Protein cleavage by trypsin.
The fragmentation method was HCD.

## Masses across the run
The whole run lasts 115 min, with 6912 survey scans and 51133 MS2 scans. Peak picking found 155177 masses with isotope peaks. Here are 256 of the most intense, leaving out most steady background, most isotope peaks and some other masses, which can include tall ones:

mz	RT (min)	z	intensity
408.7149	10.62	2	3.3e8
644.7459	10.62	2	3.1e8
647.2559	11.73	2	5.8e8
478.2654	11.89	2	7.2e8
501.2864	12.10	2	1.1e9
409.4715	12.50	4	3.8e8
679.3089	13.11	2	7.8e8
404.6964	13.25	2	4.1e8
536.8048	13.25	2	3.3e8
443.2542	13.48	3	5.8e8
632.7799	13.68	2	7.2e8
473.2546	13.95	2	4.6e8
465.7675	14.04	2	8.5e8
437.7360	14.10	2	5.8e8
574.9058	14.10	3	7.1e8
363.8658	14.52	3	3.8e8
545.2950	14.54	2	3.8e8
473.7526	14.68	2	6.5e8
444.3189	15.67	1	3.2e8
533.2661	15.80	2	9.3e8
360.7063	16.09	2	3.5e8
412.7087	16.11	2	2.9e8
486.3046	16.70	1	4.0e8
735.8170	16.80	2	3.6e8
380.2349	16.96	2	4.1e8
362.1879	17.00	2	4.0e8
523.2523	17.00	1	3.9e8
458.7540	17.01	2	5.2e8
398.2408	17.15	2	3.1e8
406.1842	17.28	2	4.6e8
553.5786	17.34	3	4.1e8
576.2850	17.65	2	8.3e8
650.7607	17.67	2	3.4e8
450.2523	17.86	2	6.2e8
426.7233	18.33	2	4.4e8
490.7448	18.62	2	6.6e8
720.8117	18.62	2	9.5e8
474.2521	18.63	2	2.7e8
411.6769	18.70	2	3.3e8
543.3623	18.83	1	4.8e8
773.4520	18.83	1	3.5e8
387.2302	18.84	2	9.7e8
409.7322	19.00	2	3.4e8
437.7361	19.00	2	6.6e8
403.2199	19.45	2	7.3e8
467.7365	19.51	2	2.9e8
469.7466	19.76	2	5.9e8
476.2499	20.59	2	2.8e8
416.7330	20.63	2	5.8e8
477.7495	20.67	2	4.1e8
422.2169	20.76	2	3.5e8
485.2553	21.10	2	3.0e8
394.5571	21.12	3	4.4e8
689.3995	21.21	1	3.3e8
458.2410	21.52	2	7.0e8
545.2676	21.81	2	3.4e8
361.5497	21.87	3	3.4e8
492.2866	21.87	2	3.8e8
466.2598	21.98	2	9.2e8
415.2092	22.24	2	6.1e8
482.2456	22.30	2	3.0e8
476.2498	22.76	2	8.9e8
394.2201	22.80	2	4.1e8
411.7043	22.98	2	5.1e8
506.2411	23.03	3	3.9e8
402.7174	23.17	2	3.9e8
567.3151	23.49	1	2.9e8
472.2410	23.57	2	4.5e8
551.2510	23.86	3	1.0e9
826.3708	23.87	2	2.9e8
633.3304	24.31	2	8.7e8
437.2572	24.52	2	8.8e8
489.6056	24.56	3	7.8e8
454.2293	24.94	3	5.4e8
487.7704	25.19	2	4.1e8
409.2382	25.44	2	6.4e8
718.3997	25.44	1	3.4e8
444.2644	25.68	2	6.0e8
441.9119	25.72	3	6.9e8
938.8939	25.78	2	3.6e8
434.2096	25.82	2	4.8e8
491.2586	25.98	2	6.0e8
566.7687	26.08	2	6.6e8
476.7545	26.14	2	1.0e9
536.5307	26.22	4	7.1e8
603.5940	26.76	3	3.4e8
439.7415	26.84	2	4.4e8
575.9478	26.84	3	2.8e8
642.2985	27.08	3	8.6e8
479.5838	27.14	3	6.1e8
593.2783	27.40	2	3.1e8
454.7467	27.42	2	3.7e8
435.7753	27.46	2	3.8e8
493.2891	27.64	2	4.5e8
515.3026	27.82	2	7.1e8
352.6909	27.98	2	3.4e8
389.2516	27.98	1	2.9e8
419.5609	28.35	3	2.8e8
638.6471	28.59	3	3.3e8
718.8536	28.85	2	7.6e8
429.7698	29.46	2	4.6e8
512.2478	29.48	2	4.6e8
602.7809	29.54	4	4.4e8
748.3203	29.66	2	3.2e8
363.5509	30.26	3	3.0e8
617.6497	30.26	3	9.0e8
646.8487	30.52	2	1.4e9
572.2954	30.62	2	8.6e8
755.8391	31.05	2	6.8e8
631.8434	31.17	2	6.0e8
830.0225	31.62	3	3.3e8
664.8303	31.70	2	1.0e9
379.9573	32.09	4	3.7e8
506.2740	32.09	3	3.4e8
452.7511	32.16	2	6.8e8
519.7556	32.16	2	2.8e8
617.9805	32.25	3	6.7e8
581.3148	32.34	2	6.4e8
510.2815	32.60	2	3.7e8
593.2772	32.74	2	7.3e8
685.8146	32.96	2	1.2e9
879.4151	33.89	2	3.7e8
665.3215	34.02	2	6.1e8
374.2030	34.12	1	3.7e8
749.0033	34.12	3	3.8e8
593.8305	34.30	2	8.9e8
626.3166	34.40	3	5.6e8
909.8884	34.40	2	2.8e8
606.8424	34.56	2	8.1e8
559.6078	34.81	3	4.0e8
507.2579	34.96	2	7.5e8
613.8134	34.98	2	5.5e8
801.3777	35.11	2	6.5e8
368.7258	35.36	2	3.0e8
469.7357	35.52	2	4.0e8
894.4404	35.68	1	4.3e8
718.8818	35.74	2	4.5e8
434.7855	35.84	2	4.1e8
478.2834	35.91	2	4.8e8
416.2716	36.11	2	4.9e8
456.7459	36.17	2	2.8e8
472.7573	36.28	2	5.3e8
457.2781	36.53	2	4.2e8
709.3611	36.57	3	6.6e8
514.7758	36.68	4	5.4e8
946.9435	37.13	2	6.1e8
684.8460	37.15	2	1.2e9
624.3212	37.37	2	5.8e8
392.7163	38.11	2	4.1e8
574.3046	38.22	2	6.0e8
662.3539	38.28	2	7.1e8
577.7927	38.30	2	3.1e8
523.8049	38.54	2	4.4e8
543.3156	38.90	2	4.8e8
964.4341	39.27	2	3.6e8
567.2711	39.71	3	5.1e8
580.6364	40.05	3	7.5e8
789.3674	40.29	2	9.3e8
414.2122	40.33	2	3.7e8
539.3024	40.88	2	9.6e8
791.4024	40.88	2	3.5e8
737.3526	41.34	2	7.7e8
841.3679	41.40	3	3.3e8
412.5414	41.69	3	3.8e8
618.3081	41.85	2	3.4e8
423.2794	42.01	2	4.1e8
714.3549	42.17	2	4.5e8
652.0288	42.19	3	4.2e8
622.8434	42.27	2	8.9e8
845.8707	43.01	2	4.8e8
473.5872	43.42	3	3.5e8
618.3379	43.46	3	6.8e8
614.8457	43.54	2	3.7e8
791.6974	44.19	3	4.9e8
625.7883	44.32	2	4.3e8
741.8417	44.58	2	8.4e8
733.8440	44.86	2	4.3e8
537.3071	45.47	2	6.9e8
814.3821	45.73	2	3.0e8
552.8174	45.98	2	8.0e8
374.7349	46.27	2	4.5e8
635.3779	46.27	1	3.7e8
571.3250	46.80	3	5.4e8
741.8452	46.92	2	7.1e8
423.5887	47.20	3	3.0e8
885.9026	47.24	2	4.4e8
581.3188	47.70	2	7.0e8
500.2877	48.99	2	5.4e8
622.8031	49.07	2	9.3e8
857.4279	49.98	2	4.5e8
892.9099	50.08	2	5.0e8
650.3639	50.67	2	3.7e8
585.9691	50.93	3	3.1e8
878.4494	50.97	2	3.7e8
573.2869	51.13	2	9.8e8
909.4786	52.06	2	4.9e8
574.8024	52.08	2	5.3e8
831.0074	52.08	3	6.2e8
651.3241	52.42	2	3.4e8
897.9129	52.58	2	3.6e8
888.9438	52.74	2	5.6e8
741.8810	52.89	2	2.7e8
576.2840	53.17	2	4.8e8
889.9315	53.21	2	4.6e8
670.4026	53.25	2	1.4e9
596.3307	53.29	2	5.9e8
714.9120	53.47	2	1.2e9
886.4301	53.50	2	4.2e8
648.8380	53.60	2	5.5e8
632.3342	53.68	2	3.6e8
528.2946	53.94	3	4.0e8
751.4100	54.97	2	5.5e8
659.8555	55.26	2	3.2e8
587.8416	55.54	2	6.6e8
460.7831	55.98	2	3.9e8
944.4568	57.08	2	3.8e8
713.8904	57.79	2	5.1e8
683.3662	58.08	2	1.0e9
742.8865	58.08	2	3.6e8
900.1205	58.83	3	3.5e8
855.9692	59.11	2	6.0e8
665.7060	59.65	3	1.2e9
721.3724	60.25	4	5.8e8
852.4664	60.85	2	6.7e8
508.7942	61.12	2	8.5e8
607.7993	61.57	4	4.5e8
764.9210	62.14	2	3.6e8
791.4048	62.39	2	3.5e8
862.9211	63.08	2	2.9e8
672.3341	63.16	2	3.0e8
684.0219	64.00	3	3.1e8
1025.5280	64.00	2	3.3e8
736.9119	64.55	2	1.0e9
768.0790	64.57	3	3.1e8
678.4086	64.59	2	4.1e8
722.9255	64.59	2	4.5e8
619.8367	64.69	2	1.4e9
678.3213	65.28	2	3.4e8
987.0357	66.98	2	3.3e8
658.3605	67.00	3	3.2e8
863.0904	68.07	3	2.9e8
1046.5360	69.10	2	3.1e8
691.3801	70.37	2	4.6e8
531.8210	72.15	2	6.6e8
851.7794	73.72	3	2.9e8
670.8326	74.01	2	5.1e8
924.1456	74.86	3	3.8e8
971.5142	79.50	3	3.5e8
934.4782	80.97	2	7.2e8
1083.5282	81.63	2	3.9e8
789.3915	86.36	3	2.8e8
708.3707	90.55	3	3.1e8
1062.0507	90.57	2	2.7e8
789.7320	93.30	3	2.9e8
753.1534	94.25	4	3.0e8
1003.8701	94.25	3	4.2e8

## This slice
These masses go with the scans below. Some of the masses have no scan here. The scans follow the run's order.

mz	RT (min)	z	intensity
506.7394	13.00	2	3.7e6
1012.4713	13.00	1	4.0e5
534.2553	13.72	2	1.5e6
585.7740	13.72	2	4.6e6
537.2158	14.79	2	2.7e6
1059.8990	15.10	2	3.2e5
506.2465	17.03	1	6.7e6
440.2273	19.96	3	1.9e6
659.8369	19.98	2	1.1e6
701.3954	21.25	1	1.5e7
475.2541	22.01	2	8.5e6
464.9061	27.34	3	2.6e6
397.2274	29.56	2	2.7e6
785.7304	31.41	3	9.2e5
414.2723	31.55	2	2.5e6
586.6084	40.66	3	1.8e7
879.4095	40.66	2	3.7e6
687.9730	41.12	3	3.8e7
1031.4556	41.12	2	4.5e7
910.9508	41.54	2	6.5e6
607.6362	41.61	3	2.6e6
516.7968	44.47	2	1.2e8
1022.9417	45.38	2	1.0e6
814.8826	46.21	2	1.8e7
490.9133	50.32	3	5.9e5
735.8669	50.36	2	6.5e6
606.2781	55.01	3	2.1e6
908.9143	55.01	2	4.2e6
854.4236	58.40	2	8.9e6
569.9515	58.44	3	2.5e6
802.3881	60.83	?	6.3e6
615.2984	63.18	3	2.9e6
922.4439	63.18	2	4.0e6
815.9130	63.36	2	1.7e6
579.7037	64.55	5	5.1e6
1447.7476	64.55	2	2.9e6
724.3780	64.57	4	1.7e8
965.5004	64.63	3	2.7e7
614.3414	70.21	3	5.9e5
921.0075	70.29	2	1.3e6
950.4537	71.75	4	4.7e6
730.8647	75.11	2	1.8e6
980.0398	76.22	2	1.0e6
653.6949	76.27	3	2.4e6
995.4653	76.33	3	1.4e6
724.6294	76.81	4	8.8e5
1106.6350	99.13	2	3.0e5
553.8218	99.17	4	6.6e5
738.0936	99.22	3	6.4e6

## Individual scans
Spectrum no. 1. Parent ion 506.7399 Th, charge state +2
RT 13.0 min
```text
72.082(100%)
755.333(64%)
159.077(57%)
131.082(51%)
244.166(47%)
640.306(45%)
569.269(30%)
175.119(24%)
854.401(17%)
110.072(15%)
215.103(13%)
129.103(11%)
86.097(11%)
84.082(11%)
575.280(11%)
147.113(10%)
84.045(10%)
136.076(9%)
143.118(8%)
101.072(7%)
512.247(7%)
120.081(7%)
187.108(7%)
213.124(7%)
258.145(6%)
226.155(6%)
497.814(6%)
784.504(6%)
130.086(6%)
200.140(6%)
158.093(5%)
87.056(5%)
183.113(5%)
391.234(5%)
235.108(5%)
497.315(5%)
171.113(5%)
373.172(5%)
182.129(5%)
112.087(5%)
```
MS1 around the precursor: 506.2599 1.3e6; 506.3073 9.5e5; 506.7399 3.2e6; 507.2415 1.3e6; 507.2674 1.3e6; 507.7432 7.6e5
Top candidate: SAVDAGSSYR
Chance of being right: 99%
Other candidates: -
Peak labels: 72.082: immonium V; 755.333: y7+; 159.077: b2+; 131.082: a2+; 640.306: y6+; 569.269: y5+; 175.119: y1+; 854.401: y8+; 215.103: VD internal; 136.076: immonium Y; 143.118: AV-CO internal; 512.247: y4+; 187.108: VD-CO internal; 258.145: b3+; 158.093: y1-NH3+; 171.113: AV internal; 373.172: b4+; 112.087: immonium R-NH3

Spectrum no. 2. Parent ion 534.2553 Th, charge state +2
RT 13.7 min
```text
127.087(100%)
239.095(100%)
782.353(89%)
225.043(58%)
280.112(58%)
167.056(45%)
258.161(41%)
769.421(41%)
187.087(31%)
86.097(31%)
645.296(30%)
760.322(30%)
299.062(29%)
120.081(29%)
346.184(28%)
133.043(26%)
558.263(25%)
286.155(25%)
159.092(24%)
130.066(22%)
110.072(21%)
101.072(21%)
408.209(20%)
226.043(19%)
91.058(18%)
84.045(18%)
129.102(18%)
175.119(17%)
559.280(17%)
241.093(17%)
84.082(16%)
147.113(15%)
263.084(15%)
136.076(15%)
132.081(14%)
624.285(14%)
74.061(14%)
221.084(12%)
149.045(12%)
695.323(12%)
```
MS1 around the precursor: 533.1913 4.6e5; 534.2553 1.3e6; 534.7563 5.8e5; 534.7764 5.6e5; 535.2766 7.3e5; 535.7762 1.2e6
Top candidate: VWSATDSSSK
Chance of being right: 99%
Other candidates: -
Peak labels: 782.353: y8+; 258.161: a2+; 286.155: b2+; 159.092: immonium W; 408.209: y4+; 129.102: y1-H2O+; 84.082: immonium K-NH3; 147.113: y1+; 624.285: y6+; 74.061: immonium T; 695.323: y7+

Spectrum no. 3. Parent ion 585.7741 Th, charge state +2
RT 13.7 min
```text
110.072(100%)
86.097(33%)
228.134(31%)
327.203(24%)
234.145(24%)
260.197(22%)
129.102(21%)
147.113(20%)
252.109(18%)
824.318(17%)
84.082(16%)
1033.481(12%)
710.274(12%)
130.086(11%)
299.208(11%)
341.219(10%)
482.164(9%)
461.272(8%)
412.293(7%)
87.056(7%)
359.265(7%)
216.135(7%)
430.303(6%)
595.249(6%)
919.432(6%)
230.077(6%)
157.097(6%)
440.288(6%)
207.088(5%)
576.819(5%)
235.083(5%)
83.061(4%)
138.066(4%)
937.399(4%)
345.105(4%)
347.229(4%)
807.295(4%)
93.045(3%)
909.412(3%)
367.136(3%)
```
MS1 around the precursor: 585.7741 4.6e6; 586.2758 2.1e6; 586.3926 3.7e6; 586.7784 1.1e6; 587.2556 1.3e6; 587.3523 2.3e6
Top candidate: HNDDIDNLSK
Chance of being right: 99%
Other candidates: -
Peak labels: 110.072: immonium H; 86.097: immonium L/I; 228.134: NL internal; 234.145: y2+; 129.102: y1-H2O+; 147.113: y1+; 252.109: b2+; 824.318: b7+; 84.082: immonium K-NH3; 1033.481: y9+; 710.274: b6+; 130.086: y1-NH3+; 482.164: b4+; 461.272: y4+; 87.056: immonium N; 216.135: y2-H2O+; 595.249: b5+; 919.432: y8+; 230.077: ND internal; 235.083: b2-NH3+; 937.399: b8+; 345.105: NDD internal; 347.229: y3+; 807.295: b7-NH3+; 909.412: a8+; 367.136: b3+

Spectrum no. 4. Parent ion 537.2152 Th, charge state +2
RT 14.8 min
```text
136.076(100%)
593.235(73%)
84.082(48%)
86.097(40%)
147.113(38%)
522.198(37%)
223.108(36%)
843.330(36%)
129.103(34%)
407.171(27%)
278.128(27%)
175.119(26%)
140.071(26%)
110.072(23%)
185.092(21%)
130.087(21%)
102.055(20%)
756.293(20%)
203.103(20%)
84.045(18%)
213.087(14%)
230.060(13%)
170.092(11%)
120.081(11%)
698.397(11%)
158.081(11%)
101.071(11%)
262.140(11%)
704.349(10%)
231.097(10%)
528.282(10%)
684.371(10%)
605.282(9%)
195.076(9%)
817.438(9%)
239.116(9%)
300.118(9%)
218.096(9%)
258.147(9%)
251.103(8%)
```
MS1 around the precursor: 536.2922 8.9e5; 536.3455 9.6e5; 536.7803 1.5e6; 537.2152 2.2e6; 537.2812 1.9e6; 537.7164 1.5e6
Top candidate: ETSYADECR
Chance of being right: 99%
Other candidates: -
Peak labels: 136.076: immonium Y; 593.235: y5+; 522.198: y4+; 223.108: SY-CO internal; 843.330: y7+; 407.171: y3+; 278.128: y2+; 175.119: y1+; 102.055: a1+; 756.293: y6+; 203.103: a2+; 84.045: immonium E-H2O; 213.087: b2-H2O+; 231.097: b2+; 300.118: b3-H2O+; 251.103: SY internal

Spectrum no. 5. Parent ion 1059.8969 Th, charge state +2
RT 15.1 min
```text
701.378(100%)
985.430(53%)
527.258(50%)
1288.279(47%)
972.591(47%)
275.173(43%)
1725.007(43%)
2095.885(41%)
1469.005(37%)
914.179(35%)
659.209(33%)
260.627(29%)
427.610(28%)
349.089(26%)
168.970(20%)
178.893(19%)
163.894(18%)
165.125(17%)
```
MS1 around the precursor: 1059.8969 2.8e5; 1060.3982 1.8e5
Top candidate: ADNDSEDEEEDDVEHDQK
Chance of being right: 60%
Other candidates: -
Peak labels: 985.430: y8+; 527.258: y4+; 275.173: y2+

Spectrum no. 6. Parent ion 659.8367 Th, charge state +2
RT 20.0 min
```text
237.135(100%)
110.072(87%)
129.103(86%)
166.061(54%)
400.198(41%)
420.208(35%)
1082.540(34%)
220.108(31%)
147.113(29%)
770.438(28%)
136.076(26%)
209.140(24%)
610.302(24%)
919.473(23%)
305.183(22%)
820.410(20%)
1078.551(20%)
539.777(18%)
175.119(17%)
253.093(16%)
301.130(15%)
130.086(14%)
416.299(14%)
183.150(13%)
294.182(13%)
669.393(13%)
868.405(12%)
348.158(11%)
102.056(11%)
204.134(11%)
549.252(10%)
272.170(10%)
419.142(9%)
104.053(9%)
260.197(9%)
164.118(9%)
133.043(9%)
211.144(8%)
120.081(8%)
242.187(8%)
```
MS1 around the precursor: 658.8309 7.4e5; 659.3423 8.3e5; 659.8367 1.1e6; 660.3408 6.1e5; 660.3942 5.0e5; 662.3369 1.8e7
Top candidate: VHYVGTLEN[Deamidated]GTK
Chance of being right: 99%
Other candidates: -
Peak labels: 237.135: b2+; 110.072: immonium H; 129.103: y1-H2O+; 400.198: b3+; 420.208: y4+; 1082.540: y10+; 147.113: y1+; 136.076: immonium Y; 209.140: a2+; 610.302: y11++; 919.473: y9+; 305.183: y3+; 820.410: y8+; 301.130: HY internal; 130.086: y1-NH3+; 102.056: immonium E; 549.252: y5+

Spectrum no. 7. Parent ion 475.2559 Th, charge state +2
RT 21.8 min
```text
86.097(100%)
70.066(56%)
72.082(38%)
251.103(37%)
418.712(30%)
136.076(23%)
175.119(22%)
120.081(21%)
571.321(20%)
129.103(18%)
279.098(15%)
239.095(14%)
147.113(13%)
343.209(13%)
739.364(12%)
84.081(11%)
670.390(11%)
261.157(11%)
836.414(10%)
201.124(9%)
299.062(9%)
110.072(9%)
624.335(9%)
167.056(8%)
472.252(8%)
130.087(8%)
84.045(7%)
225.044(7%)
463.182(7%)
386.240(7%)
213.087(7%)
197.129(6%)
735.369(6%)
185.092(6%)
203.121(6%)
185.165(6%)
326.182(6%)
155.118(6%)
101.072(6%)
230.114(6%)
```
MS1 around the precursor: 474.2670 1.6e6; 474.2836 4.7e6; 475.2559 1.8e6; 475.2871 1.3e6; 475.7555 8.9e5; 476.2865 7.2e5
Top candidate: IPDSYINK
Chance of being right: 99%
Other candidates: -
Peak labels: 86.097: immonium L/I; 70.066: immonium P; 251.103: SY internal; 418.712: y7++; 136.076: immonium Y; 129.103: y1-H2O+; 147.113: y1+; 739.364: y6+; 84.081: immonium K-NH3; 261.157: y2+; 836.414: y7+; 624.335: y5+; 130.087: y1-NH3+; 463.182: PDSY internal; 213.087: PD internal; 185.092: PD-CO internal

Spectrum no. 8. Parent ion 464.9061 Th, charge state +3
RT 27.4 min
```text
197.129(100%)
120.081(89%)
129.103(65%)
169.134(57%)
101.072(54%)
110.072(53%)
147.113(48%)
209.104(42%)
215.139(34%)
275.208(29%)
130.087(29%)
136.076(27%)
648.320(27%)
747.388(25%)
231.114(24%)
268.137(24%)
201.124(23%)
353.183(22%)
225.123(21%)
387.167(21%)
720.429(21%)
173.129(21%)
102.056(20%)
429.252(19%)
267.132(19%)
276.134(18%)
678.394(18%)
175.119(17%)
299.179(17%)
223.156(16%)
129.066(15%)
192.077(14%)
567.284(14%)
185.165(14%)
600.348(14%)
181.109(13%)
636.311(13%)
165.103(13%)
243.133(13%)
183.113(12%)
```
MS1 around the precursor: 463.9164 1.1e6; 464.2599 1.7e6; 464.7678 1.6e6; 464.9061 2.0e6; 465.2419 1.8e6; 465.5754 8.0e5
Top candidate: ELQFQVEEDKK
Chance of being right: 99%
Other candidates: -
Peak labels: 120.081: immonium F; 129.103: y1-H2O+; 101.072: immonium Q; 147.113: y1+; 215.139: a2+; 275.208: y2+; 130.087: y1-NH3+; 648.320: y5+; 747.388: y6+; 353.183: b3-H2O+; 225.123: b2-H2O+; 102.056: a1+; 243.133: b2+

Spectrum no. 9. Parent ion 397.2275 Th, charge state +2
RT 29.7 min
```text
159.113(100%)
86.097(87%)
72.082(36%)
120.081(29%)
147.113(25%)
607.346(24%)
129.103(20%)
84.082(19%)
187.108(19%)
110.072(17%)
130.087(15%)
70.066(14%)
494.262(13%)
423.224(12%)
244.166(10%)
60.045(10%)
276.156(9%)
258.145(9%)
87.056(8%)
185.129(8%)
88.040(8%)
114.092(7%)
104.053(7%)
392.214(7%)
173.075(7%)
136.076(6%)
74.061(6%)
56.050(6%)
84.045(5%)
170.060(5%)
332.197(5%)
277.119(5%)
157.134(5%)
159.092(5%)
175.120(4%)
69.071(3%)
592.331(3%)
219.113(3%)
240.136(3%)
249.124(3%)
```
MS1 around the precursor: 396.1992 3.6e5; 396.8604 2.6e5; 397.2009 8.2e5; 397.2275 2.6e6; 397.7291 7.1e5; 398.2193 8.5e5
Top candidate: SVLAFEK
Chance of being right: 99%
Other candidates: -
Peak labels: 159.113: a2+; 86.097: immonium L/I; 72.082: immonium V; 120.081: immonium F; 147.113: y1+; 607.346: y5+; 129.103: y1-H2O+; 84.082: immonium K-NH3; 187.108: b2+; 130.087: y1-NH3+; 494.262: y4+; 423.224: y3+; 60.045: a1+; 276.156: y2+; 258.145: y2-H2O+; 185.129: LA internal; 84.045: immonium E-H2O; 332.197: LAF internal; 277.119: FE internal; 157.134: LA-CO internal; 219.113: AF internal; 249.124: FE-CO internal

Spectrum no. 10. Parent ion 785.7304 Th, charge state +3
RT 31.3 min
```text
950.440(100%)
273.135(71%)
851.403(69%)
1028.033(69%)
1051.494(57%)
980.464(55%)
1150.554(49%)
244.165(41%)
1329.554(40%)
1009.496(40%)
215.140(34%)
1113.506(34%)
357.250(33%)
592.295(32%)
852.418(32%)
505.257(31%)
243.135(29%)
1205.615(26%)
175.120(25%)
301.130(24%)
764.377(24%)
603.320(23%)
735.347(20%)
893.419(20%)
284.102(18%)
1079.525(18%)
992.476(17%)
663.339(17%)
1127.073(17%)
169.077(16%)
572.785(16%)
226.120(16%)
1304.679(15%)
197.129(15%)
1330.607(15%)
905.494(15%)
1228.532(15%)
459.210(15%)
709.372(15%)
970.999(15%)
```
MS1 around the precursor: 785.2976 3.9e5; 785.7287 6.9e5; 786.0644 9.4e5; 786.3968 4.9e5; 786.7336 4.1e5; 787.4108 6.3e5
Top candidate: NWNNVRPQPVVAESTASSSSPK
Chance of being right: 99%
Other candidates: -
Peak labels: 273.135: a2+; 851.403: y9+; 1028.033: y20++; 1051.494: y11+; 980.464: y10+; 1150.554: y12+; 244.165: y2+; 1009.496: b8+; 592.295: y6+; 505.257: y5+; 1205.615: b10+; 301.130: b2+; 764.377: y8+; 603.320: b10++; 284.102: b2-NH3+; 992.476: b8-NH3+; 663.339: y7+; 226.120: PQ internal; 1304.679: b11+; 197.129: PV internal; 970.999: y19++

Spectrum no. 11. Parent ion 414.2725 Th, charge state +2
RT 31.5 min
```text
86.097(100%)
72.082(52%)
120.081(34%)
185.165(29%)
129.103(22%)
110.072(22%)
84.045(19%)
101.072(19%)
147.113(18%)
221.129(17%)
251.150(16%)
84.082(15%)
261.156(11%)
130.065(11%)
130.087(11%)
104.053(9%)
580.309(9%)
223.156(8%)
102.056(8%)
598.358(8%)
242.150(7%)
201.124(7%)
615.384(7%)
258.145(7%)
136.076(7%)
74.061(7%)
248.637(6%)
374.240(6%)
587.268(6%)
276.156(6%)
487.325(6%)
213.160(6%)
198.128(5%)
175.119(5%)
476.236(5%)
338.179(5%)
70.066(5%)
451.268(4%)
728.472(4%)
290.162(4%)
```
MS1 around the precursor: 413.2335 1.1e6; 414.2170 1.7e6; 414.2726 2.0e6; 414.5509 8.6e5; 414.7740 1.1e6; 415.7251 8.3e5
Top candidate: VLQLLNK
Chance of being right: 98%
Other candidates: -
Peak labels: 86.097: immonium L/I; 72.082: immonium V; 185.165: a2+; 129.103: y1-H2O+; 84.045: immonium Q-NH3; 101.072: immonium Q; 147.113: y1+; 84.082: immonium K-NH3; 261.156: y2+; 130.087: y1-NH3+; 598.358: y5-NH3+; 242.150: LQ internal; 615.384: y5+; 374.240: y3+; 487.325: y4+; 213.160: b2+; 728.472: y6+

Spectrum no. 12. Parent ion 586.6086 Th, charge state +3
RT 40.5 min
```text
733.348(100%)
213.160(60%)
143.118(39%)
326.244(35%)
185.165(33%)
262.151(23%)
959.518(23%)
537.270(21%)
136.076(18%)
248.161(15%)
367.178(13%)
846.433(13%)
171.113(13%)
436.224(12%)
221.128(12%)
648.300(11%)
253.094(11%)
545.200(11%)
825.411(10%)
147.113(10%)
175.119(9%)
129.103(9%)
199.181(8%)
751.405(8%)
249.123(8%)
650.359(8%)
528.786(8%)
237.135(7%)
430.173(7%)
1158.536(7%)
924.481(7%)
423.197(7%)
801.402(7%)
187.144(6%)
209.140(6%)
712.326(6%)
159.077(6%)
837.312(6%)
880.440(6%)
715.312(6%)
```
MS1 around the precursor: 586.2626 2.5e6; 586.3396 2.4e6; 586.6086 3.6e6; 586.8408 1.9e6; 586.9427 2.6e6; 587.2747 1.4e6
Top candidate: AVYEHDYETLTGMTK
Chance of being right: 99%
Other candidates: -
Peak labels: 143.118: a2+; 537.270: y5+; 136.076: immonium Y; 248.161: y2+; 171.113: b2+; 436.224: y4+; 648.300: y11++; 545.200: YEHD internal; 147.113: y1+; 129.103: y1-H2O+; 751.405: y7+; 650.359: y6+; 430.173: YEH internal; 1158.536: y10+; 880.440: y8+; 715.312: b6+
Apparently also in the isolation window: LVLLPTSADSR (2+, m/z 586.34): 175.119: y1+; 213.160: b2+; 262.151: y2+; 326.244: b3+; 733.348: y7+; 846.433: y8+; 959.518: y9+

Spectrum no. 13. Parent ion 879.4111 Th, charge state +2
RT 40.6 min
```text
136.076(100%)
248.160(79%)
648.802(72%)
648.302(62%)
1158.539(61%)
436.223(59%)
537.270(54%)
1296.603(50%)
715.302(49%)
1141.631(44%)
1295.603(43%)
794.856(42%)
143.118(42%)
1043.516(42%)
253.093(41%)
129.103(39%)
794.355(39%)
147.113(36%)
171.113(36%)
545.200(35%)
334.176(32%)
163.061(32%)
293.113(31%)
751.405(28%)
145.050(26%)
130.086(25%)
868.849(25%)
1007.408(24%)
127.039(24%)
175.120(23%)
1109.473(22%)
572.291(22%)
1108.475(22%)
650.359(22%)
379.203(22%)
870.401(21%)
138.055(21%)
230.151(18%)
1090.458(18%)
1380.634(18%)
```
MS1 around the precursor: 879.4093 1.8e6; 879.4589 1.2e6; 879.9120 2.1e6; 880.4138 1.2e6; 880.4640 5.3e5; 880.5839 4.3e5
The same neutral mass as scan 12, in a different charge state and at about the same time. Recurring here: that scan's y1+, y2+, y4+, y5+, y6+, y7+, y10+ and y11++.
Top candidate: AVYEHDYETLTGMTK
Chance of being right: 99%
Other candidates: -
Peak labels: 136.076: immonium Y; 248.160: y2+; 648.802: y11++ isotope; 648.302: y11++; 1158.539: y10+; 436.223: y4+; 537.270: y5+; 1296.603: y11+ isotope; 715.302: b6+; 1295.603: y11+; 794.856: y13++ isotope; 143.118: a2+; 1043.516: y9+; 253.093: HD internal; 129.103: y1-H2O+; 794.355: y13++; 147.113: y1+; 171.113: b2+; 545.200: YEHD internal; 334.176: b3+; 293.113: YE internal; 751.405: y7+; 130.086: y1-NH3+; 1007.408: b8+; 1109.473: b9+ isotope; 1108.475: b9+; 650.359: y6+; 379.203: y3+; 870.401: p-H2O++; 230.151: y2-H2O+; 1090.458: b9-H2O+

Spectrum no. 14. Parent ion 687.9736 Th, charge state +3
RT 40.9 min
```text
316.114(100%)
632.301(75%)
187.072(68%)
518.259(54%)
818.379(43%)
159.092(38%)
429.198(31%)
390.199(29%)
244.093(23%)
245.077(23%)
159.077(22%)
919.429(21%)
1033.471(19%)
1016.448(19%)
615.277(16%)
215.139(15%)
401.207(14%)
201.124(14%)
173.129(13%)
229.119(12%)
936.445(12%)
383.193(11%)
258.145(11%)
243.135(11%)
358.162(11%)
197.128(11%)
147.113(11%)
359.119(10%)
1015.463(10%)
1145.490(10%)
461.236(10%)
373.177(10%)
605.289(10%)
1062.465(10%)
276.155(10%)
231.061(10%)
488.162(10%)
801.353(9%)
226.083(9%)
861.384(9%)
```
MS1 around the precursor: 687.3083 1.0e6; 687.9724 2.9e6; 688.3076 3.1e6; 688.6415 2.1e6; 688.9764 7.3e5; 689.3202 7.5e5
Top candidate: ADEILDDQENTWNGANEK
Chance of being right: 99%
Other candidates: -
Peak labels: 316.114: b3+; 632.301: y6+; 187.072: b2+; 518.259: y5+; 818.379: y7+; 159.092: immonium W; 429.198: b4+; 390.199: y3+; 244.093: DQ internal; 245.077: DE internal; 159.077: a2+; 919.429: y8+; 1033.471: y9+; 1016.448: y9-NH3+; 615.277: y6-NH3+; 215.139: EI-CO internal; 401.207: a4+; 201.124: LD-CO internal; 229.119: LD internal; 258.145: y2-H2O+; 243.135: EI internal; 358.162: DEI internal; 147.113: y1+; 359.119: DDQ internal; 1015.463: y9-H2O+; 1145.490: y10-NH3+; 461.236: y4+; 276.155: y2+; 231.061: DD internal; 488.162: DDQE internal; 801.353: y7-NH3+

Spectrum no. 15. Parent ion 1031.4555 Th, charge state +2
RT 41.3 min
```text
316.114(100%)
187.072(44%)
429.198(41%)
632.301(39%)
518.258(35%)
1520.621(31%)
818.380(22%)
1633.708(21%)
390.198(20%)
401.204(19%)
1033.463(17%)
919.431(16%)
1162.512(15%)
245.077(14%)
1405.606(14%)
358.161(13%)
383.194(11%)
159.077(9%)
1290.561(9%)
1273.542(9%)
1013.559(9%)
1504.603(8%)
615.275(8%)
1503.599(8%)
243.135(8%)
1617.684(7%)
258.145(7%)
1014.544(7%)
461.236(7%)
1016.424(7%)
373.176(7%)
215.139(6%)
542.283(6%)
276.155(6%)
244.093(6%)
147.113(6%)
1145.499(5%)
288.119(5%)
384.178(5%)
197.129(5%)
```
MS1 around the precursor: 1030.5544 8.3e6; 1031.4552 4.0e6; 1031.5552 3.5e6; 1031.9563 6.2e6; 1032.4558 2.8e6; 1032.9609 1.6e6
Same neutral mass as scan 14, at another charge and at about the same time. The peaks in common include scan 14's y2+, y3+, y4+, y5+, y6+, y7+, y8+ and y9+.
Top candidate: ADEILDDQENTWNGANEK
Chance of being right: 99%
Other candidates: -
Peak labels: 316.114: b3+; 187.072: b2+; 429.198: b4+; 632.301: y6+; 518.258: y5+; 1520.621: y13+; 818.380: y7+; 1633.708: y14+; 390.198: y3+; 401.204: a4+; 1033.463: y9+; 919.431: y8+; 1162.512: y10+; 245.077: DE internal; 1405.606: y12+; 358.161: DEI internal; 159.077: a2+; 1290.561: y11+; 1273.542: y11-NH3+; 1504.603: y13-NH3+ isotope; 615.275: y6-NH3+; 1503.599: y13-NH3+; 243.135: EI internal; 258.145: y2-H2O+; 461.236: y4+; 373.176: y3-NH3+; 215.139: EI-CO internal; 542.283: b5+; 276.155: y2+; 244.093: DQ internal; 147.113: y1+; 288.119: a3+

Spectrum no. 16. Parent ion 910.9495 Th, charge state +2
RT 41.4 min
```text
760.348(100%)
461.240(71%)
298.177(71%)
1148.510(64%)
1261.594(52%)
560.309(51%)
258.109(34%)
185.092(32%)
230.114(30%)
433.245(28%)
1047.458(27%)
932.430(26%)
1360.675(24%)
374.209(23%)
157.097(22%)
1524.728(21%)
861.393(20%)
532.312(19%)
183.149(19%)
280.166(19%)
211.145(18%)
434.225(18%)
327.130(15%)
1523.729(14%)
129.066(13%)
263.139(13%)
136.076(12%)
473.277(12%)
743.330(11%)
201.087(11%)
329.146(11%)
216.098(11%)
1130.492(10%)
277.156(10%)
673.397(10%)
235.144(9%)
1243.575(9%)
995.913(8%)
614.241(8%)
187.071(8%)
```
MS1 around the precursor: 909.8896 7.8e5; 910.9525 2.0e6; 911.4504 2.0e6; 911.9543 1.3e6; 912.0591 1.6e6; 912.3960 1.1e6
Top candidate: SPIYVITDATPNDSAEK
Chance of being right: 99%
Other candidates: -
Peak labels: 760.348: y7+; 461.240: b4+; 298.177: b3+; 1148.510: y11+; 1261.594: y12+; 560.309: b5+; 185.092: b2+; 433.245: a4+; 1047.458: y10+; 932.430: y9+; 374.209: PIY internal; 157.097: a2+; 1524.728: y14+ isotope; 861.393: y8+; 532.312: a5+; 183.149: PI-CO internal; 280.166: b3-H2O+; 211.145: PI internal; 434.225: y4+; 327.130: PND internal; 1523.729: y14+; 263.139: YV internal; 136.076: immonium Y; 473.277: PIYV internal; 201.087: AE internal; 1130.492: y11-H2O+; 277.156: IY internal; 673.397: b6+; 235.144: YV-CO internal; 1243.575: y12-H2O+; 614.241: PNDSAE internal; 187.071: DA internal

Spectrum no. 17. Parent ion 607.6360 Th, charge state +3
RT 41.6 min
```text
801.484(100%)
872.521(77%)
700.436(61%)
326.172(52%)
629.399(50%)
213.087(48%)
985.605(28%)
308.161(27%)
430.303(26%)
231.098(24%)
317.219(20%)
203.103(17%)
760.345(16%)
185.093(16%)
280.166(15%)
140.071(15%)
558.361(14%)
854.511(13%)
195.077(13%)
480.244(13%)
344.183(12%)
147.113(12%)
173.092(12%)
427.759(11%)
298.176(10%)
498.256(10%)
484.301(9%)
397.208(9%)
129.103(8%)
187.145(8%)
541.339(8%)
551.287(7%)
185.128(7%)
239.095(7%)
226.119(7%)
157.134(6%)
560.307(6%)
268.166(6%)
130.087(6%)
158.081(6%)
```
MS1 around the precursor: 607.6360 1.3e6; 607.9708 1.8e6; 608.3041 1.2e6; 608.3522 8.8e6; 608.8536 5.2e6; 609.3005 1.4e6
The same neutral mass as scan 16, at another charge and at about the same time. The peaks in common include scan 16's b2+, b3+, b5+ and y7+.
Top candidate: SPIYVITDATPNDSAEK
Chance of being right: 90%
Other candidates: -
Peak labels: 760.345: y7+; 185.093: b2+; 280.166: b3-H2O+; 147.113: y1+; 298.176: b3+; 129.103: y1-H2O+; 560.307: b5+; 130.087: y1-NH3+
Apparently also in the isolation window: ETLATAAQLGLK (2+, m/z 608.35): 231.098: b2+; 317.219: y3+; 344.183: b3+; 430.303: y4+; 558.361: y5+; 629.399: y6+; 700.436: y7+; 801.484: y8+; 872.521: y9+; 985.605: y10+

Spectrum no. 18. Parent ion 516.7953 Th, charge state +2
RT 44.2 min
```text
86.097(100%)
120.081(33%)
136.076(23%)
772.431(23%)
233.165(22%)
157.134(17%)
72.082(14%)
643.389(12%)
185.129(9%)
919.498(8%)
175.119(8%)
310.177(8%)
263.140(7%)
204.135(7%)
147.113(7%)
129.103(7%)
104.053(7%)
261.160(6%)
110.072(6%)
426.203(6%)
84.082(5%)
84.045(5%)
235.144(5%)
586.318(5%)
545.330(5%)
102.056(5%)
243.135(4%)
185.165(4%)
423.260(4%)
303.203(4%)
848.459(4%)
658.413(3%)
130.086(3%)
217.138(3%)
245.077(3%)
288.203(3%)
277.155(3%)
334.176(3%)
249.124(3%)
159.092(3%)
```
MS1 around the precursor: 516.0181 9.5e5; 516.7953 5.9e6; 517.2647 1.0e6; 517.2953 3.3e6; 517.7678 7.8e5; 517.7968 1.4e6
Top candidate: none found

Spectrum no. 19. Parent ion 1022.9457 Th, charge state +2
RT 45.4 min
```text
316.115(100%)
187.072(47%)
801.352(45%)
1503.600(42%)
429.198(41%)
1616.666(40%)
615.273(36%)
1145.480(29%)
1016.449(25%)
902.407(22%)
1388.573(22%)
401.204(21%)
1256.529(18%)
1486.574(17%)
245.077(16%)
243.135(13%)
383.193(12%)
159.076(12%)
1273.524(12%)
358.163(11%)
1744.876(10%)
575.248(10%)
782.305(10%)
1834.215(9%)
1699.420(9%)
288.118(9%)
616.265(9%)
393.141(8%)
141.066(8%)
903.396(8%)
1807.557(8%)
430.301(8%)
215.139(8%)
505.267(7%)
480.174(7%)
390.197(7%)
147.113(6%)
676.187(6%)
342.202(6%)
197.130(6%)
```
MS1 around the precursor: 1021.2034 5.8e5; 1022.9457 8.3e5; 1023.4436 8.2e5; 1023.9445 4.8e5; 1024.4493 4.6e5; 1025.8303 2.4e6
Compared with scan 15, the neutral mass is about 17.02 Da lighter. Recurring here: scan 15's b2+, b3+, b4+, y1+ and y3+. Shifted by that mass: that scan's y6+ to 615.273, y7+ to 801.352, y8+ to 902.407, y9+ to 1016.449, y10+ to 1145.480.
Top candidate: ADEILDDQENTWN[Ammonia-loss]GANEK
Chance of being right: 65%
Other candidates: ADEILDDQENTWNGAN[Ammonia-loss]EK [5%]
Positional isomers that this scan does not fully resolve.
Peak labels, assuming the first: 316.115: b3+; 187.072: b2+; 801.352: y7+; 1503.600: y13+; 429.198: b4+; 1616.666: y14+; 615.273: y6+; 1145.480: y10+; 1016.449: y9+; 902.407: y8+; 1388.573: y12+; 401.204: a4+; 1256.529: y11-NH3+; 1486.574: y13-NH3+; 245.077: DE internal; 243.135: EI internal; 159.076: a2+; 358.163: DEI internal; 288.118: a3+; 215.139: EI-CO internal; 390.197: y3+; 147.113: y1+; 342.202: ILD internal

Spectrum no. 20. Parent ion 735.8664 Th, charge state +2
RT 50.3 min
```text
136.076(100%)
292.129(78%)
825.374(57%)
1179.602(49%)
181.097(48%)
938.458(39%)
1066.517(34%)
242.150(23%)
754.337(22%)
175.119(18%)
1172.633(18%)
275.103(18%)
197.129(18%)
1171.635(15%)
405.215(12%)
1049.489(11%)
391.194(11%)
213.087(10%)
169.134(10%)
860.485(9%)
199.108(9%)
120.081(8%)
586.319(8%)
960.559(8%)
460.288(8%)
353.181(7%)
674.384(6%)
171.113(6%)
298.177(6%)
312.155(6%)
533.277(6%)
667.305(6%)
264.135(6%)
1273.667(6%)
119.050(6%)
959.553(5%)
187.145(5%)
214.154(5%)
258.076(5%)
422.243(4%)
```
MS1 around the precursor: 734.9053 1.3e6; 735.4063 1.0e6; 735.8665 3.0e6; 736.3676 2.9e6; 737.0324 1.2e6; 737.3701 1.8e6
Top candidate: YQLQIASFESER
Chance of being right: 99%
Other candidates: -
Peak labels: 136.076: immonium Y; 292.129: b2+; 825.374: y7+; 1179.602: y10+; 938.458: y8+; 1066.517: y9+; 242.150: QL internal; 754.337: y6+; 175.119: y1+; 275.103: b2-NH3+; 405.215: b3+; 1049.489: y9-NH3+; 391.194: y3+; 120.081: immonium F; 533.277: b4+; 667.305: y5+; 264.135: a2+; 214.154: QL-CO internal
Apparently also in the isolation window: VPTPDVSVVDLTAR (2+, m/z 734.91): 197.129: b2+; 298.177: b3+; 460.288: y4+; 674.384: y6+; 860.485: y8+; 959.553: y9+; 1171.635: y11+

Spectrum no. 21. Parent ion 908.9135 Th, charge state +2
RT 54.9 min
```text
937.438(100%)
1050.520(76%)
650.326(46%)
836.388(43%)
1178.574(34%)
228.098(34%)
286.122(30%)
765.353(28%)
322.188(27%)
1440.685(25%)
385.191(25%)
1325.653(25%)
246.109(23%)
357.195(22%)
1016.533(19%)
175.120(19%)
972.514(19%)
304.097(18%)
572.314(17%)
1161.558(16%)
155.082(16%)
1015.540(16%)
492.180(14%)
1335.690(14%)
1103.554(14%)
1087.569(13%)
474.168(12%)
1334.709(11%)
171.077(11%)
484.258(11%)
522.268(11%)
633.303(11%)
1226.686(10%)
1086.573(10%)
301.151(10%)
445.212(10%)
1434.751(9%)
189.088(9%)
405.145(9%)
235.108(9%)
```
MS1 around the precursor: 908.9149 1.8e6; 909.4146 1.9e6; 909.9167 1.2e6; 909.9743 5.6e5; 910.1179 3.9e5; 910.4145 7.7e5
Top candidate: STGMDFQLTADQAEFR
Chance of being right: 99%
Other candidates: -
Peak labels: 937.438: y8+; 1050.520: y9+; 650.326: y5+; 836.388: y7+; 1178.574: y10+; 228.098: b3-H2O+; 765.353: y6+; 322.188: y2+; 1440.685: y12+; 1325.653: y11+; 246.109: b3+; 175.120: y1+; 304.097: GMD internal; 1161.558: y10-NH3+; 492.180: b5+; 474.168: b5-H2O+; 171.077: b2-H2O+; 522.268: y4+; 633.303: y5-NH3+; 189.088: b2+; 405.145: TGMD internal

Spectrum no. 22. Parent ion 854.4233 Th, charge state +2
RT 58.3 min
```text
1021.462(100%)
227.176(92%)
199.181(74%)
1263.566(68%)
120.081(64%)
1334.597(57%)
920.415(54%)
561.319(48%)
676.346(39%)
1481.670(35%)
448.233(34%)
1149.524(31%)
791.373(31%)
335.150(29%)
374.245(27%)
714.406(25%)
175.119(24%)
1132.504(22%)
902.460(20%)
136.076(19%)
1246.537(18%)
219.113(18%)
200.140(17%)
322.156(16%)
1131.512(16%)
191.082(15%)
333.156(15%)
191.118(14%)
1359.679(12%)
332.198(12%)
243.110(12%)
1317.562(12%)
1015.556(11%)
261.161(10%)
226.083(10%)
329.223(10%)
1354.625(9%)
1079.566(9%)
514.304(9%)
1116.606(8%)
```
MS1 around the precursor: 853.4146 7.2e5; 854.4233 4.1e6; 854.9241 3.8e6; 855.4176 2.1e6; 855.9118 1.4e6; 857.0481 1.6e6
Top candidate: LLFANQTEDDILC[Carbamidomethyl]R
Chance of being right: 99%
Other candidates: -
Peak labels: 1021.462: y8+; 227.176: b2+; 199.181: a2+; 1263.566: y10+; 120.081: immonium F; 1334.597: y11+; 920.415: y7+; 561.319: y4+; 676.346: y5+; 1481.670: y12+; 448.233: y3+; 1149.524: y9+; 791.373: y6+; 335.150: y2+; 374.245: b3+; 175.119: y1+; 1132.504: y9-NH3+; 1246.537: y10-NH3+; 219.113: FA internal; 1131.512: y9-H2O+; 333.156: FAN internal; 191.118: FA-CO internal; 332.198: LFA internal; 243.110: NQ internal; 261.161: LF internal

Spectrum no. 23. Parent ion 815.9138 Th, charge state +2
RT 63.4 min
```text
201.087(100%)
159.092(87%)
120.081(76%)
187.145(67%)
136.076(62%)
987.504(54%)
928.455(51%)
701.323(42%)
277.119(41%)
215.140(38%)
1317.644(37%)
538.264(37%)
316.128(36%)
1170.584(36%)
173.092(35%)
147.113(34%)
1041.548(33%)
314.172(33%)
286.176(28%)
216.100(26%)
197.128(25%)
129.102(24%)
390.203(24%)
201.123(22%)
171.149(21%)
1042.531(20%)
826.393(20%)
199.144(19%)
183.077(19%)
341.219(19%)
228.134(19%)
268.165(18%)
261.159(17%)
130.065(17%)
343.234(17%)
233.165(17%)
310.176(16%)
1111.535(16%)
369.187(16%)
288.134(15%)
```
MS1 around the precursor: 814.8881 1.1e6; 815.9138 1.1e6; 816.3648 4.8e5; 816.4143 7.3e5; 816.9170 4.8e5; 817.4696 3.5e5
Top candidate: EAIFELNLYNNYK
Chance of being right: 99%
Other candidates: -
Peak labels: 201.087: b2+; 120.081: immonium F; 136.076: immonium Y; 928.455: y7+; 701.323: y5+; 277.119: FE internal; 1317.644: y10+; 538.264: y4+; 1170.584: y9+; 173.092: a2+; 147.113: y1+; 1041.548: y8+; 314.172: b3+; 286.176: a3+; 129.102: y1-H2O+; 390.203: IFE internal; 183.077: b2-H2O+; 341.219: LNL internal; 228.134: LN internal; 261.159: IF internal; 233.165: IF-CO internal; 310.176: y2+

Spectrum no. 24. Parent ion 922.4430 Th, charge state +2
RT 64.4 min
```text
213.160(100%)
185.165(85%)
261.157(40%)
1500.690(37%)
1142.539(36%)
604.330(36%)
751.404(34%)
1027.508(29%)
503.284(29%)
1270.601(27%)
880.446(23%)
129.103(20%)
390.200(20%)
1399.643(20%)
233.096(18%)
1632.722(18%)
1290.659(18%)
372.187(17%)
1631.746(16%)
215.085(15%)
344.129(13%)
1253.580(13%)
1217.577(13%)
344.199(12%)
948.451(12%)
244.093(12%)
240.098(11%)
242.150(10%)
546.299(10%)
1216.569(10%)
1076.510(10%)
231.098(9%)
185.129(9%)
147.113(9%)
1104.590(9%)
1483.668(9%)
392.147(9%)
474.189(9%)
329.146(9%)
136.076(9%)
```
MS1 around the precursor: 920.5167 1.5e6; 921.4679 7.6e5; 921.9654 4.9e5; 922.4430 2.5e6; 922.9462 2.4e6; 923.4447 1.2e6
Top candidate: VLMTEQDFEFTLENK
Chance of being right: 99%
Other candidates: -
Peak labels: 213.160: b2+; 185.165: a2+; 261.157: y2+; 1500.690: y12+; 1142.539: y9+; 604.330: y5+; 751.404: y6+; 1027.508: y8+; 503.284: y4+; 1270.601: y10+; 880.446: y7+; 129.103: y1-H2O+; 390.200: y3+; 1399.643: y11+; 233.096: MT internal; 372.187: y3-H2O+; 1631.746: y13+; 215.085: MT-H2O internal; 1253.580: y10-NH3+; 344.199: b3+; 244.093: QD internal; 231.098: TE internal; 147.113: y1+; 1483.668: y12-NH3+; 392.147: DFE internal

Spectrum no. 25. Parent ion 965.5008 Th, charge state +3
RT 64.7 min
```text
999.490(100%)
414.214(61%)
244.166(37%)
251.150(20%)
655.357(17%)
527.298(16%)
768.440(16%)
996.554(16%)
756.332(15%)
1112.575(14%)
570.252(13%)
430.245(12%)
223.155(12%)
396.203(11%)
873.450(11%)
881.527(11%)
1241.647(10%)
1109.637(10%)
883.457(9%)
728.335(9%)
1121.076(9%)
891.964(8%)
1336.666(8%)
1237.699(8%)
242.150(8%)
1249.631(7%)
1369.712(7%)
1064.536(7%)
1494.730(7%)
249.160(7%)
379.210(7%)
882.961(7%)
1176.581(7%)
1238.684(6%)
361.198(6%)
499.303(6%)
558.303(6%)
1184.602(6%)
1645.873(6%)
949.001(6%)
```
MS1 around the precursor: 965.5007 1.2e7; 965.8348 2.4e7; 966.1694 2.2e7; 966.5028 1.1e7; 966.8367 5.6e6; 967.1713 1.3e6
Top candidate: YIHLQLIDIQYSASHIPQSEQWPK
Chance of being right: 99%
Other candidates: -
Peak labels: 999.490: y8+; 414.214: b3+; 244.166: y2+; 251.150: IH internal; 655.357: b5+; 527.298: b4+; 768.440: b6+; 996.554: b8+; 756.332: PQSEQW internal; 1112.575: y9+; 570.252: PQSEQ internal; 430.245: y3+; 223.155: IH-CO internal; 396.203: b3-H2O+; 873.450: y22+++; 881.527: b7+; 1109.637: b9+; 883.457: b15-NH3++; 891.964: b15++; 1336.666: y11+; 1237.699: b10+; 242.150: LQ internal; 1249.631: y10+; 1494.730: y13+; 249.160: a2+; 379.210: HLQ internal; 882.961: b15-H2O++; 499.303: a4+; 558.303: y4+; 1184.602: y20++; 1645.873: b14+

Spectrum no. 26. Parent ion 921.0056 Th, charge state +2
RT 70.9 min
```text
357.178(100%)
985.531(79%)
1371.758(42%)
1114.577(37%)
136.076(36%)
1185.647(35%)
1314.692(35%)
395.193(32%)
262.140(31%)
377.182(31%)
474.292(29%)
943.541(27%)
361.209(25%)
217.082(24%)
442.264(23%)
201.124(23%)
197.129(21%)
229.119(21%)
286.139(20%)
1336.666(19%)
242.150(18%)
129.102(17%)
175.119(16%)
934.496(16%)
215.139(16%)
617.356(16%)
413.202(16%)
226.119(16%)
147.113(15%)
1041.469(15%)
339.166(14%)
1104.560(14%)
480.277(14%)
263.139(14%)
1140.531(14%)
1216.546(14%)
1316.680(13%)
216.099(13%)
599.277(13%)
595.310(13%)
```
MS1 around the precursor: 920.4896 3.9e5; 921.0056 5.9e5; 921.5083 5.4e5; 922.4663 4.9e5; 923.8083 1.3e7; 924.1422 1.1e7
Top candidate: AGLDISVNQLNEIIVDK
Chance of being right: 99%
Other candidates: -
Peak labels: 357.178: b4+; 1371.758: y12+; 1185.647: y10+; 262.140: y2+; 474.292: y4+; 943.541: y8+; 361.209: y3+; 286.139: GLD internal; 242.150: b3+; 129.102: y1-H2O+; 147.113: y1+; 339.166: b4-H2O+

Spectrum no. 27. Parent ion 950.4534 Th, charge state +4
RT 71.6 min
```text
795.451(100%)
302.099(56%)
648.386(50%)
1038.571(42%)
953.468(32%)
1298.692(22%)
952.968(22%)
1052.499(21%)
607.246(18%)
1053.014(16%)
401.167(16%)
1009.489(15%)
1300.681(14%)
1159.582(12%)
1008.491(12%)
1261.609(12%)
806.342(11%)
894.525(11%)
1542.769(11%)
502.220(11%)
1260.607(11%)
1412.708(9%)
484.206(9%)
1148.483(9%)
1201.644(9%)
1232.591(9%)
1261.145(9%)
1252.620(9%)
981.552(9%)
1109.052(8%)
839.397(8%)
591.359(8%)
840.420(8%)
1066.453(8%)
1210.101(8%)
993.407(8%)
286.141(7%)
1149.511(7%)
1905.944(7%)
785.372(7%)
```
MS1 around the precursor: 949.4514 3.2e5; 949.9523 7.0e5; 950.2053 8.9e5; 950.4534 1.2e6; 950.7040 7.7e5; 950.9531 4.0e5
Top candidate: DGEVTMNSTNVETTTIAQPEHENPYGSVFGGFLVR as its M+2 isotope
Chance of being right: 98%
Other candidates: -
Peak labels: 795.451: y7+; 302.099: b3+; 648.386: y6+; 1038.571: y10+; 953.468: y17++ isotope; 1298.692: y12+; 952.968: y17++; 1052.499: y19++; 607.246: PEHEN internal; 401.167: b4+; 1159.582: y21++; 1008.491: y18-NH3++; 894.525: y8+; 502.220: b5+; 1260.607: y23++; 1412.708: y13+; 484.206: b5-H2O+; 1148.483: b11+; 1201.644: y11+; 981.552: y9+; 1109.052: y20++; 591.359: y5+; 1210.101: y22++; 286.141: GEV internal

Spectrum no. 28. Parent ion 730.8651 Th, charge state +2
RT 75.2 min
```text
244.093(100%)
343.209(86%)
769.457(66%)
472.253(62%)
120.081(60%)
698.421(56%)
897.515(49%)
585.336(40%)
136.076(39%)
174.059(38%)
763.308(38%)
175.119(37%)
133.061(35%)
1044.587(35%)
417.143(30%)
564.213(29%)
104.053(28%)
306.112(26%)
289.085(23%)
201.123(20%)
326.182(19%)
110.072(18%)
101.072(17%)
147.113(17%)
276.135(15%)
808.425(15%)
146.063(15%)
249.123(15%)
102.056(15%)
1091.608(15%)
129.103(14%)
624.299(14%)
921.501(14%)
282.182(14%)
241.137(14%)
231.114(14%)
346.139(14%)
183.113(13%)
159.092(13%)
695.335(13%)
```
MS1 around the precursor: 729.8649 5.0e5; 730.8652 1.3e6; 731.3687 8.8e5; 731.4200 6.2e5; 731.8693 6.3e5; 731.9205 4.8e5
Top candidate: [Acetyl]-MDQFQALIEPAR
Chance of being right: 99%
Other candidates: -
Peak labels: 244.093: DQ internal; 343.209: y3+; 769.457: y7+; 472.253: y4+; 120.081: immonium F; 698.421: y6+; 897.515: y8+; 585.336: y5+; 174.059: b1+; 763.308: b6+; 175.119: y1+; 1044.587: y9+; 417.143: b3+; 564.213: b4+; 104.053: immonium M; 289.085: b2+; 326.182: y3-NH3+; 101.072: immonium Q; 276.135: QF internal; 146.063: a1+; 102.056: immonium E

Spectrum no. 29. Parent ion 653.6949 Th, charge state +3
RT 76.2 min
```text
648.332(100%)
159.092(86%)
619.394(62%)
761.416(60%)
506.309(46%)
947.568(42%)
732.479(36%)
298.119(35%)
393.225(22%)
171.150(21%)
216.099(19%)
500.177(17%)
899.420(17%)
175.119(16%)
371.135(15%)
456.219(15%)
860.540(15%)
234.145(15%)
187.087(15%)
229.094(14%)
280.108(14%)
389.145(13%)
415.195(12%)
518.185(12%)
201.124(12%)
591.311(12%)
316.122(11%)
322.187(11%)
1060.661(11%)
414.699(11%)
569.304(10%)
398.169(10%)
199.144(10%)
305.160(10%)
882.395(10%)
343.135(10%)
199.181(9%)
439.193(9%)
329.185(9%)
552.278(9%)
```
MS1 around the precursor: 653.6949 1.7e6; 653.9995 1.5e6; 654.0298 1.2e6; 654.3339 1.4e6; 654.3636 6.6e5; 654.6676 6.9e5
Top candidate: VVSQENNGAISQLILAFR
Chance of being right: 99%
Other candidates: -
Peak labels: 619.394: y5+; 506.309: y4+; 947.568: y8+; 732.479: y6+; 393.225: y3+; 171.150: a2+; 899.420: b9+; 175.119: y1+; 860.540: y7+; 322.187: y2+; 1060.661: y9+; 199.144: b2+; 305.160: y2-NH3+; 882.395: b9-NH3+; 329.185: ISQ internal

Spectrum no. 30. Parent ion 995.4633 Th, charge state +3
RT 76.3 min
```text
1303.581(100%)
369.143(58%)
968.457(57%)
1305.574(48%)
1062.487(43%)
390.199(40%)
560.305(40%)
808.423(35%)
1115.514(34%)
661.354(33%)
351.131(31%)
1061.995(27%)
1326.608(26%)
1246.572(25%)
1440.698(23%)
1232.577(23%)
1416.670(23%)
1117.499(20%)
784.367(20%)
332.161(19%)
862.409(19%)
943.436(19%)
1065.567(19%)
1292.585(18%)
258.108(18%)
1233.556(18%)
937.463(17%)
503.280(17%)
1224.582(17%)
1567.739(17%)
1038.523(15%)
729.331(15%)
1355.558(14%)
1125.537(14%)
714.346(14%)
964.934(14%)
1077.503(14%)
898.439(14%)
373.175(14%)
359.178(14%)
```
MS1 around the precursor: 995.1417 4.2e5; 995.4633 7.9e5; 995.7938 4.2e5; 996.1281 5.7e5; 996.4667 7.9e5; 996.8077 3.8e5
Top candidate: AEGSTLNWDHITNQIGMFC[Carbamidomethyl]FTGINEK as its M+1 isotope
Chance of being right: 90%
Other candidates: -
Peak labels: 1303.581: y11+; 968.457: y8+; 390.199: y3+; 560.305: y5+; 808.423: y7+; 1115.514: y9+; 661.354: y6+; 1246.572: y10+; 1416.670: y12+; 784.367: b14++; 258.108: b3+; 503.280: y4+; 1224.582: b11+; 1567.739: b14+; 373.175: y3-NH3+

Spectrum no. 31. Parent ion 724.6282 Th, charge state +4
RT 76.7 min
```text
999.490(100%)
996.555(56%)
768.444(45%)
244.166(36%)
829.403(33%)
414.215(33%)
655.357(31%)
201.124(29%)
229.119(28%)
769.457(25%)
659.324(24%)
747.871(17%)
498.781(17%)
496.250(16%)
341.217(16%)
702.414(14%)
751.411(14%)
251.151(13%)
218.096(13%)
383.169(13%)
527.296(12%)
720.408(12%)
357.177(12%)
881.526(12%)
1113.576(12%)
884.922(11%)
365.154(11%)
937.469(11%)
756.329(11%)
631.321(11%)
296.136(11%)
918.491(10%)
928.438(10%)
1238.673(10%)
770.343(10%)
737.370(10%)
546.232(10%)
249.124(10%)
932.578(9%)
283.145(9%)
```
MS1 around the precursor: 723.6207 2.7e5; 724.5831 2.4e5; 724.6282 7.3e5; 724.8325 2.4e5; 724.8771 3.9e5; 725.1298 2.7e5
Top candidate: YIHLQLIDIQYSASHIPQSEQWPK as its M+1 isotope
Chance of being right: 85%
Other candidates: -
Peak labels: 999.490: y8+; 996.555: b8+; 768.444: b6+; 244.166: y2+; 829.403: y14++; 414.215: b3+; 655.357: b5+; 201.124: ID-CO internal; 229.119: ID internal; 747.871: y13++; 498.781: b8++; 751.411: b6-NH3+; 251.151: IH internal; 383.169: SASH internal; 527.296: b4+; 357.177: DIQ internal; 881.526: b7+; 884.922: y15-NH3++; 756.329: PQSEQW internal; 296.136: ASH internal

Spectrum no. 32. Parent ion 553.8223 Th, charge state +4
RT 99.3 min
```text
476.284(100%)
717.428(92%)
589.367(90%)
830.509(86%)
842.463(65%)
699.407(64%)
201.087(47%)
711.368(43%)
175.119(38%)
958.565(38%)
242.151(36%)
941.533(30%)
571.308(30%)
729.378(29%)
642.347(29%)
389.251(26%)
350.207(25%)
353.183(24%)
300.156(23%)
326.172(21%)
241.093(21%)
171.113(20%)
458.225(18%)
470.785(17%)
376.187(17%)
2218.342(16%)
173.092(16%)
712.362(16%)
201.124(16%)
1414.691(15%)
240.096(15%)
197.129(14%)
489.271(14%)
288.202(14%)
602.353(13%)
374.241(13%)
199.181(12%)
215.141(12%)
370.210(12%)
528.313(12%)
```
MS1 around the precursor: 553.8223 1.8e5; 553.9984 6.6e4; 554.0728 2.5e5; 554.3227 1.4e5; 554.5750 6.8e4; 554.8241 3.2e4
Top candidate: KVDDLASLVAELQLQLSTLR
Chance of being right: 99%
Other candidates: -
Peak labels: 476.284: y4+; 717.428: y6+; 589.367: y5+; 830.509: y7+; 842.463: b8+; 201.087: AE internal; 711.368: b7-H2O+; 175.119: y1+; 958.565: y8+; 242.151: LQ internal; 941.533: b9+; 571.308: b5+; 729.378: b7+; 642.347: b6+; 389.251: y3+; 350.207: y6-H2O++; 300.156: DLA internal; 326.172: b3-NH3+; 171.113: VA internal; 458.225: b4+; 470.785: y8-H2O++; 173.092: AE-CO internal; 201.124: SL internal; 197.129: TL-H2O internal; 288.202: y2+; 215.141: TL internal; 370.210: QLQ internal

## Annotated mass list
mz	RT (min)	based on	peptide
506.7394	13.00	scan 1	SAVDAGSSYR
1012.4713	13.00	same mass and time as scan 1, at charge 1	SAVDAGSSYR
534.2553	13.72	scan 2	VWSATDSSSK
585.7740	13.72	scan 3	HNDDIDNLSK
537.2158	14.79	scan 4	ETSYADECR
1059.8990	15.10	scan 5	ADNDSEDEEEDDVEHDQK (uncertain)
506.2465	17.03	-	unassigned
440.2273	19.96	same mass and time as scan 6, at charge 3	VHYVGTLEN[Deamidated]GTK
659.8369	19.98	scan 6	VHYVGTLEN[Deamidated]GTK
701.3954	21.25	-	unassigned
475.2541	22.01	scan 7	IPDSYINK
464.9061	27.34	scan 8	ELQFQVEEDKK
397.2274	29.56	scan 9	SVLAFEK
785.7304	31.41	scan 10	NWNNVRPQPVVAESTASSSSPK
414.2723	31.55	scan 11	VLQLLNK
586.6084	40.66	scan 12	AVYEHDYETLTGMTK
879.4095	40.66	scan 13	AVYEHDYETLTGMTK
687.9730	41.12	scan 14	ADEILDDQENTWNGANEK
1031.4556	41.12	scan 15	ADEILDDQENTWNGANEK
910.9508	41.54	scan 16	SPIYVITDATPNDSAEK
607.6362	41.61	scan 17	SPIYVITDATPNDSAEK
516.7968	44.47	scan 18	unassigned
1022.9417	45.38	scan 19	ADEILDDQENTWN[Ammonia-loss]GANEK (uncertain)
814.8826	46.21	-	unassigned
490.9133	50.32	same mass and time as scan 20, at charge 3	YQLQIASFESER
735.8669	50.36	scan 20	YQLQIASFESER
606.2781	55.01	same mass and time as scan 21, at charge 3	STGMDFQLTADQAEFR
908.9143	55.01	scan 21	STGMDFQLTADQAEFR
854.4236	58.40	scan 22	LLFANQTEDDILC[Carbamidomethyl]R
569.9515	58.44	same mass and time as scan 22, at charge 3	LLFANQTEDDILC[Carbamidomethyl]R
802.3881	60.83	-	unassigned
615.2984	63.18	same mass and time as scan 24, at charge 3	VLMTEQDFEFTLENK
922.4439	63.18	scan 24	VLMTEQDFEFTLENK
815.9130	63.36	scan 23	EAIFELNLYNNYK
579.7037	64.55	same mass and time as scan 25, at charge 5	YIHLQLIDIQYSASHIPQSEQWPK
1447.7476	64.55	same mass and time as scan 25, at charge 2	YIHLQLIDIQYSASHIPQSEQWPK
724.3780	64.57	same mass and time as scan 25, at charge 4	YIHLQLIDIQYSASHIPQSEQWPK
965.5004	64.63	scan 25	YIHLQLIDIQYSASHIPQSEQWPK
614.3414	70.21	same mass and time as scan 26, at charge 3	AGLDISVNQLNEIIVDK
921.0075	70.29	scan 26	AGLDISVNQLNEIIVDK
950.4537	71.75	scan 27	DGEVTMNSTNVETTTIAQPEHENPYGSVFGGFLVR as its M+2 isotope
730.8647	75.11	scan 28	[Acetyl]-MDQFQALIEPAR
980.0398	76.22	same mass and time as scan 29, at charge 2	VVSQENNGAISQLILAFR
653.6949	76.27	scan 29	VVSQENNGAISQLILAFR
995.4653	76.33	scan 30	AEGSTLNWDHITNQIGMFC[Carbamidomethyl]FTGINEK as its M+1 isotope
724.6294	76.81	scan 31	YIHLQLIDIQYSASHIPQSEQWPK as its M+1 isotope
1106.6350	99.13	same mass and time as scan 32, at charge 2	KVDDLASLVAELQLQLSTLR
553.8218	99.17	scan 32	KVDDLASLVAELQLQLSTLR
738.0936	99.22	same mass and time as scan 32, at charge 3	KVDDLASLVAELQLQLSTLR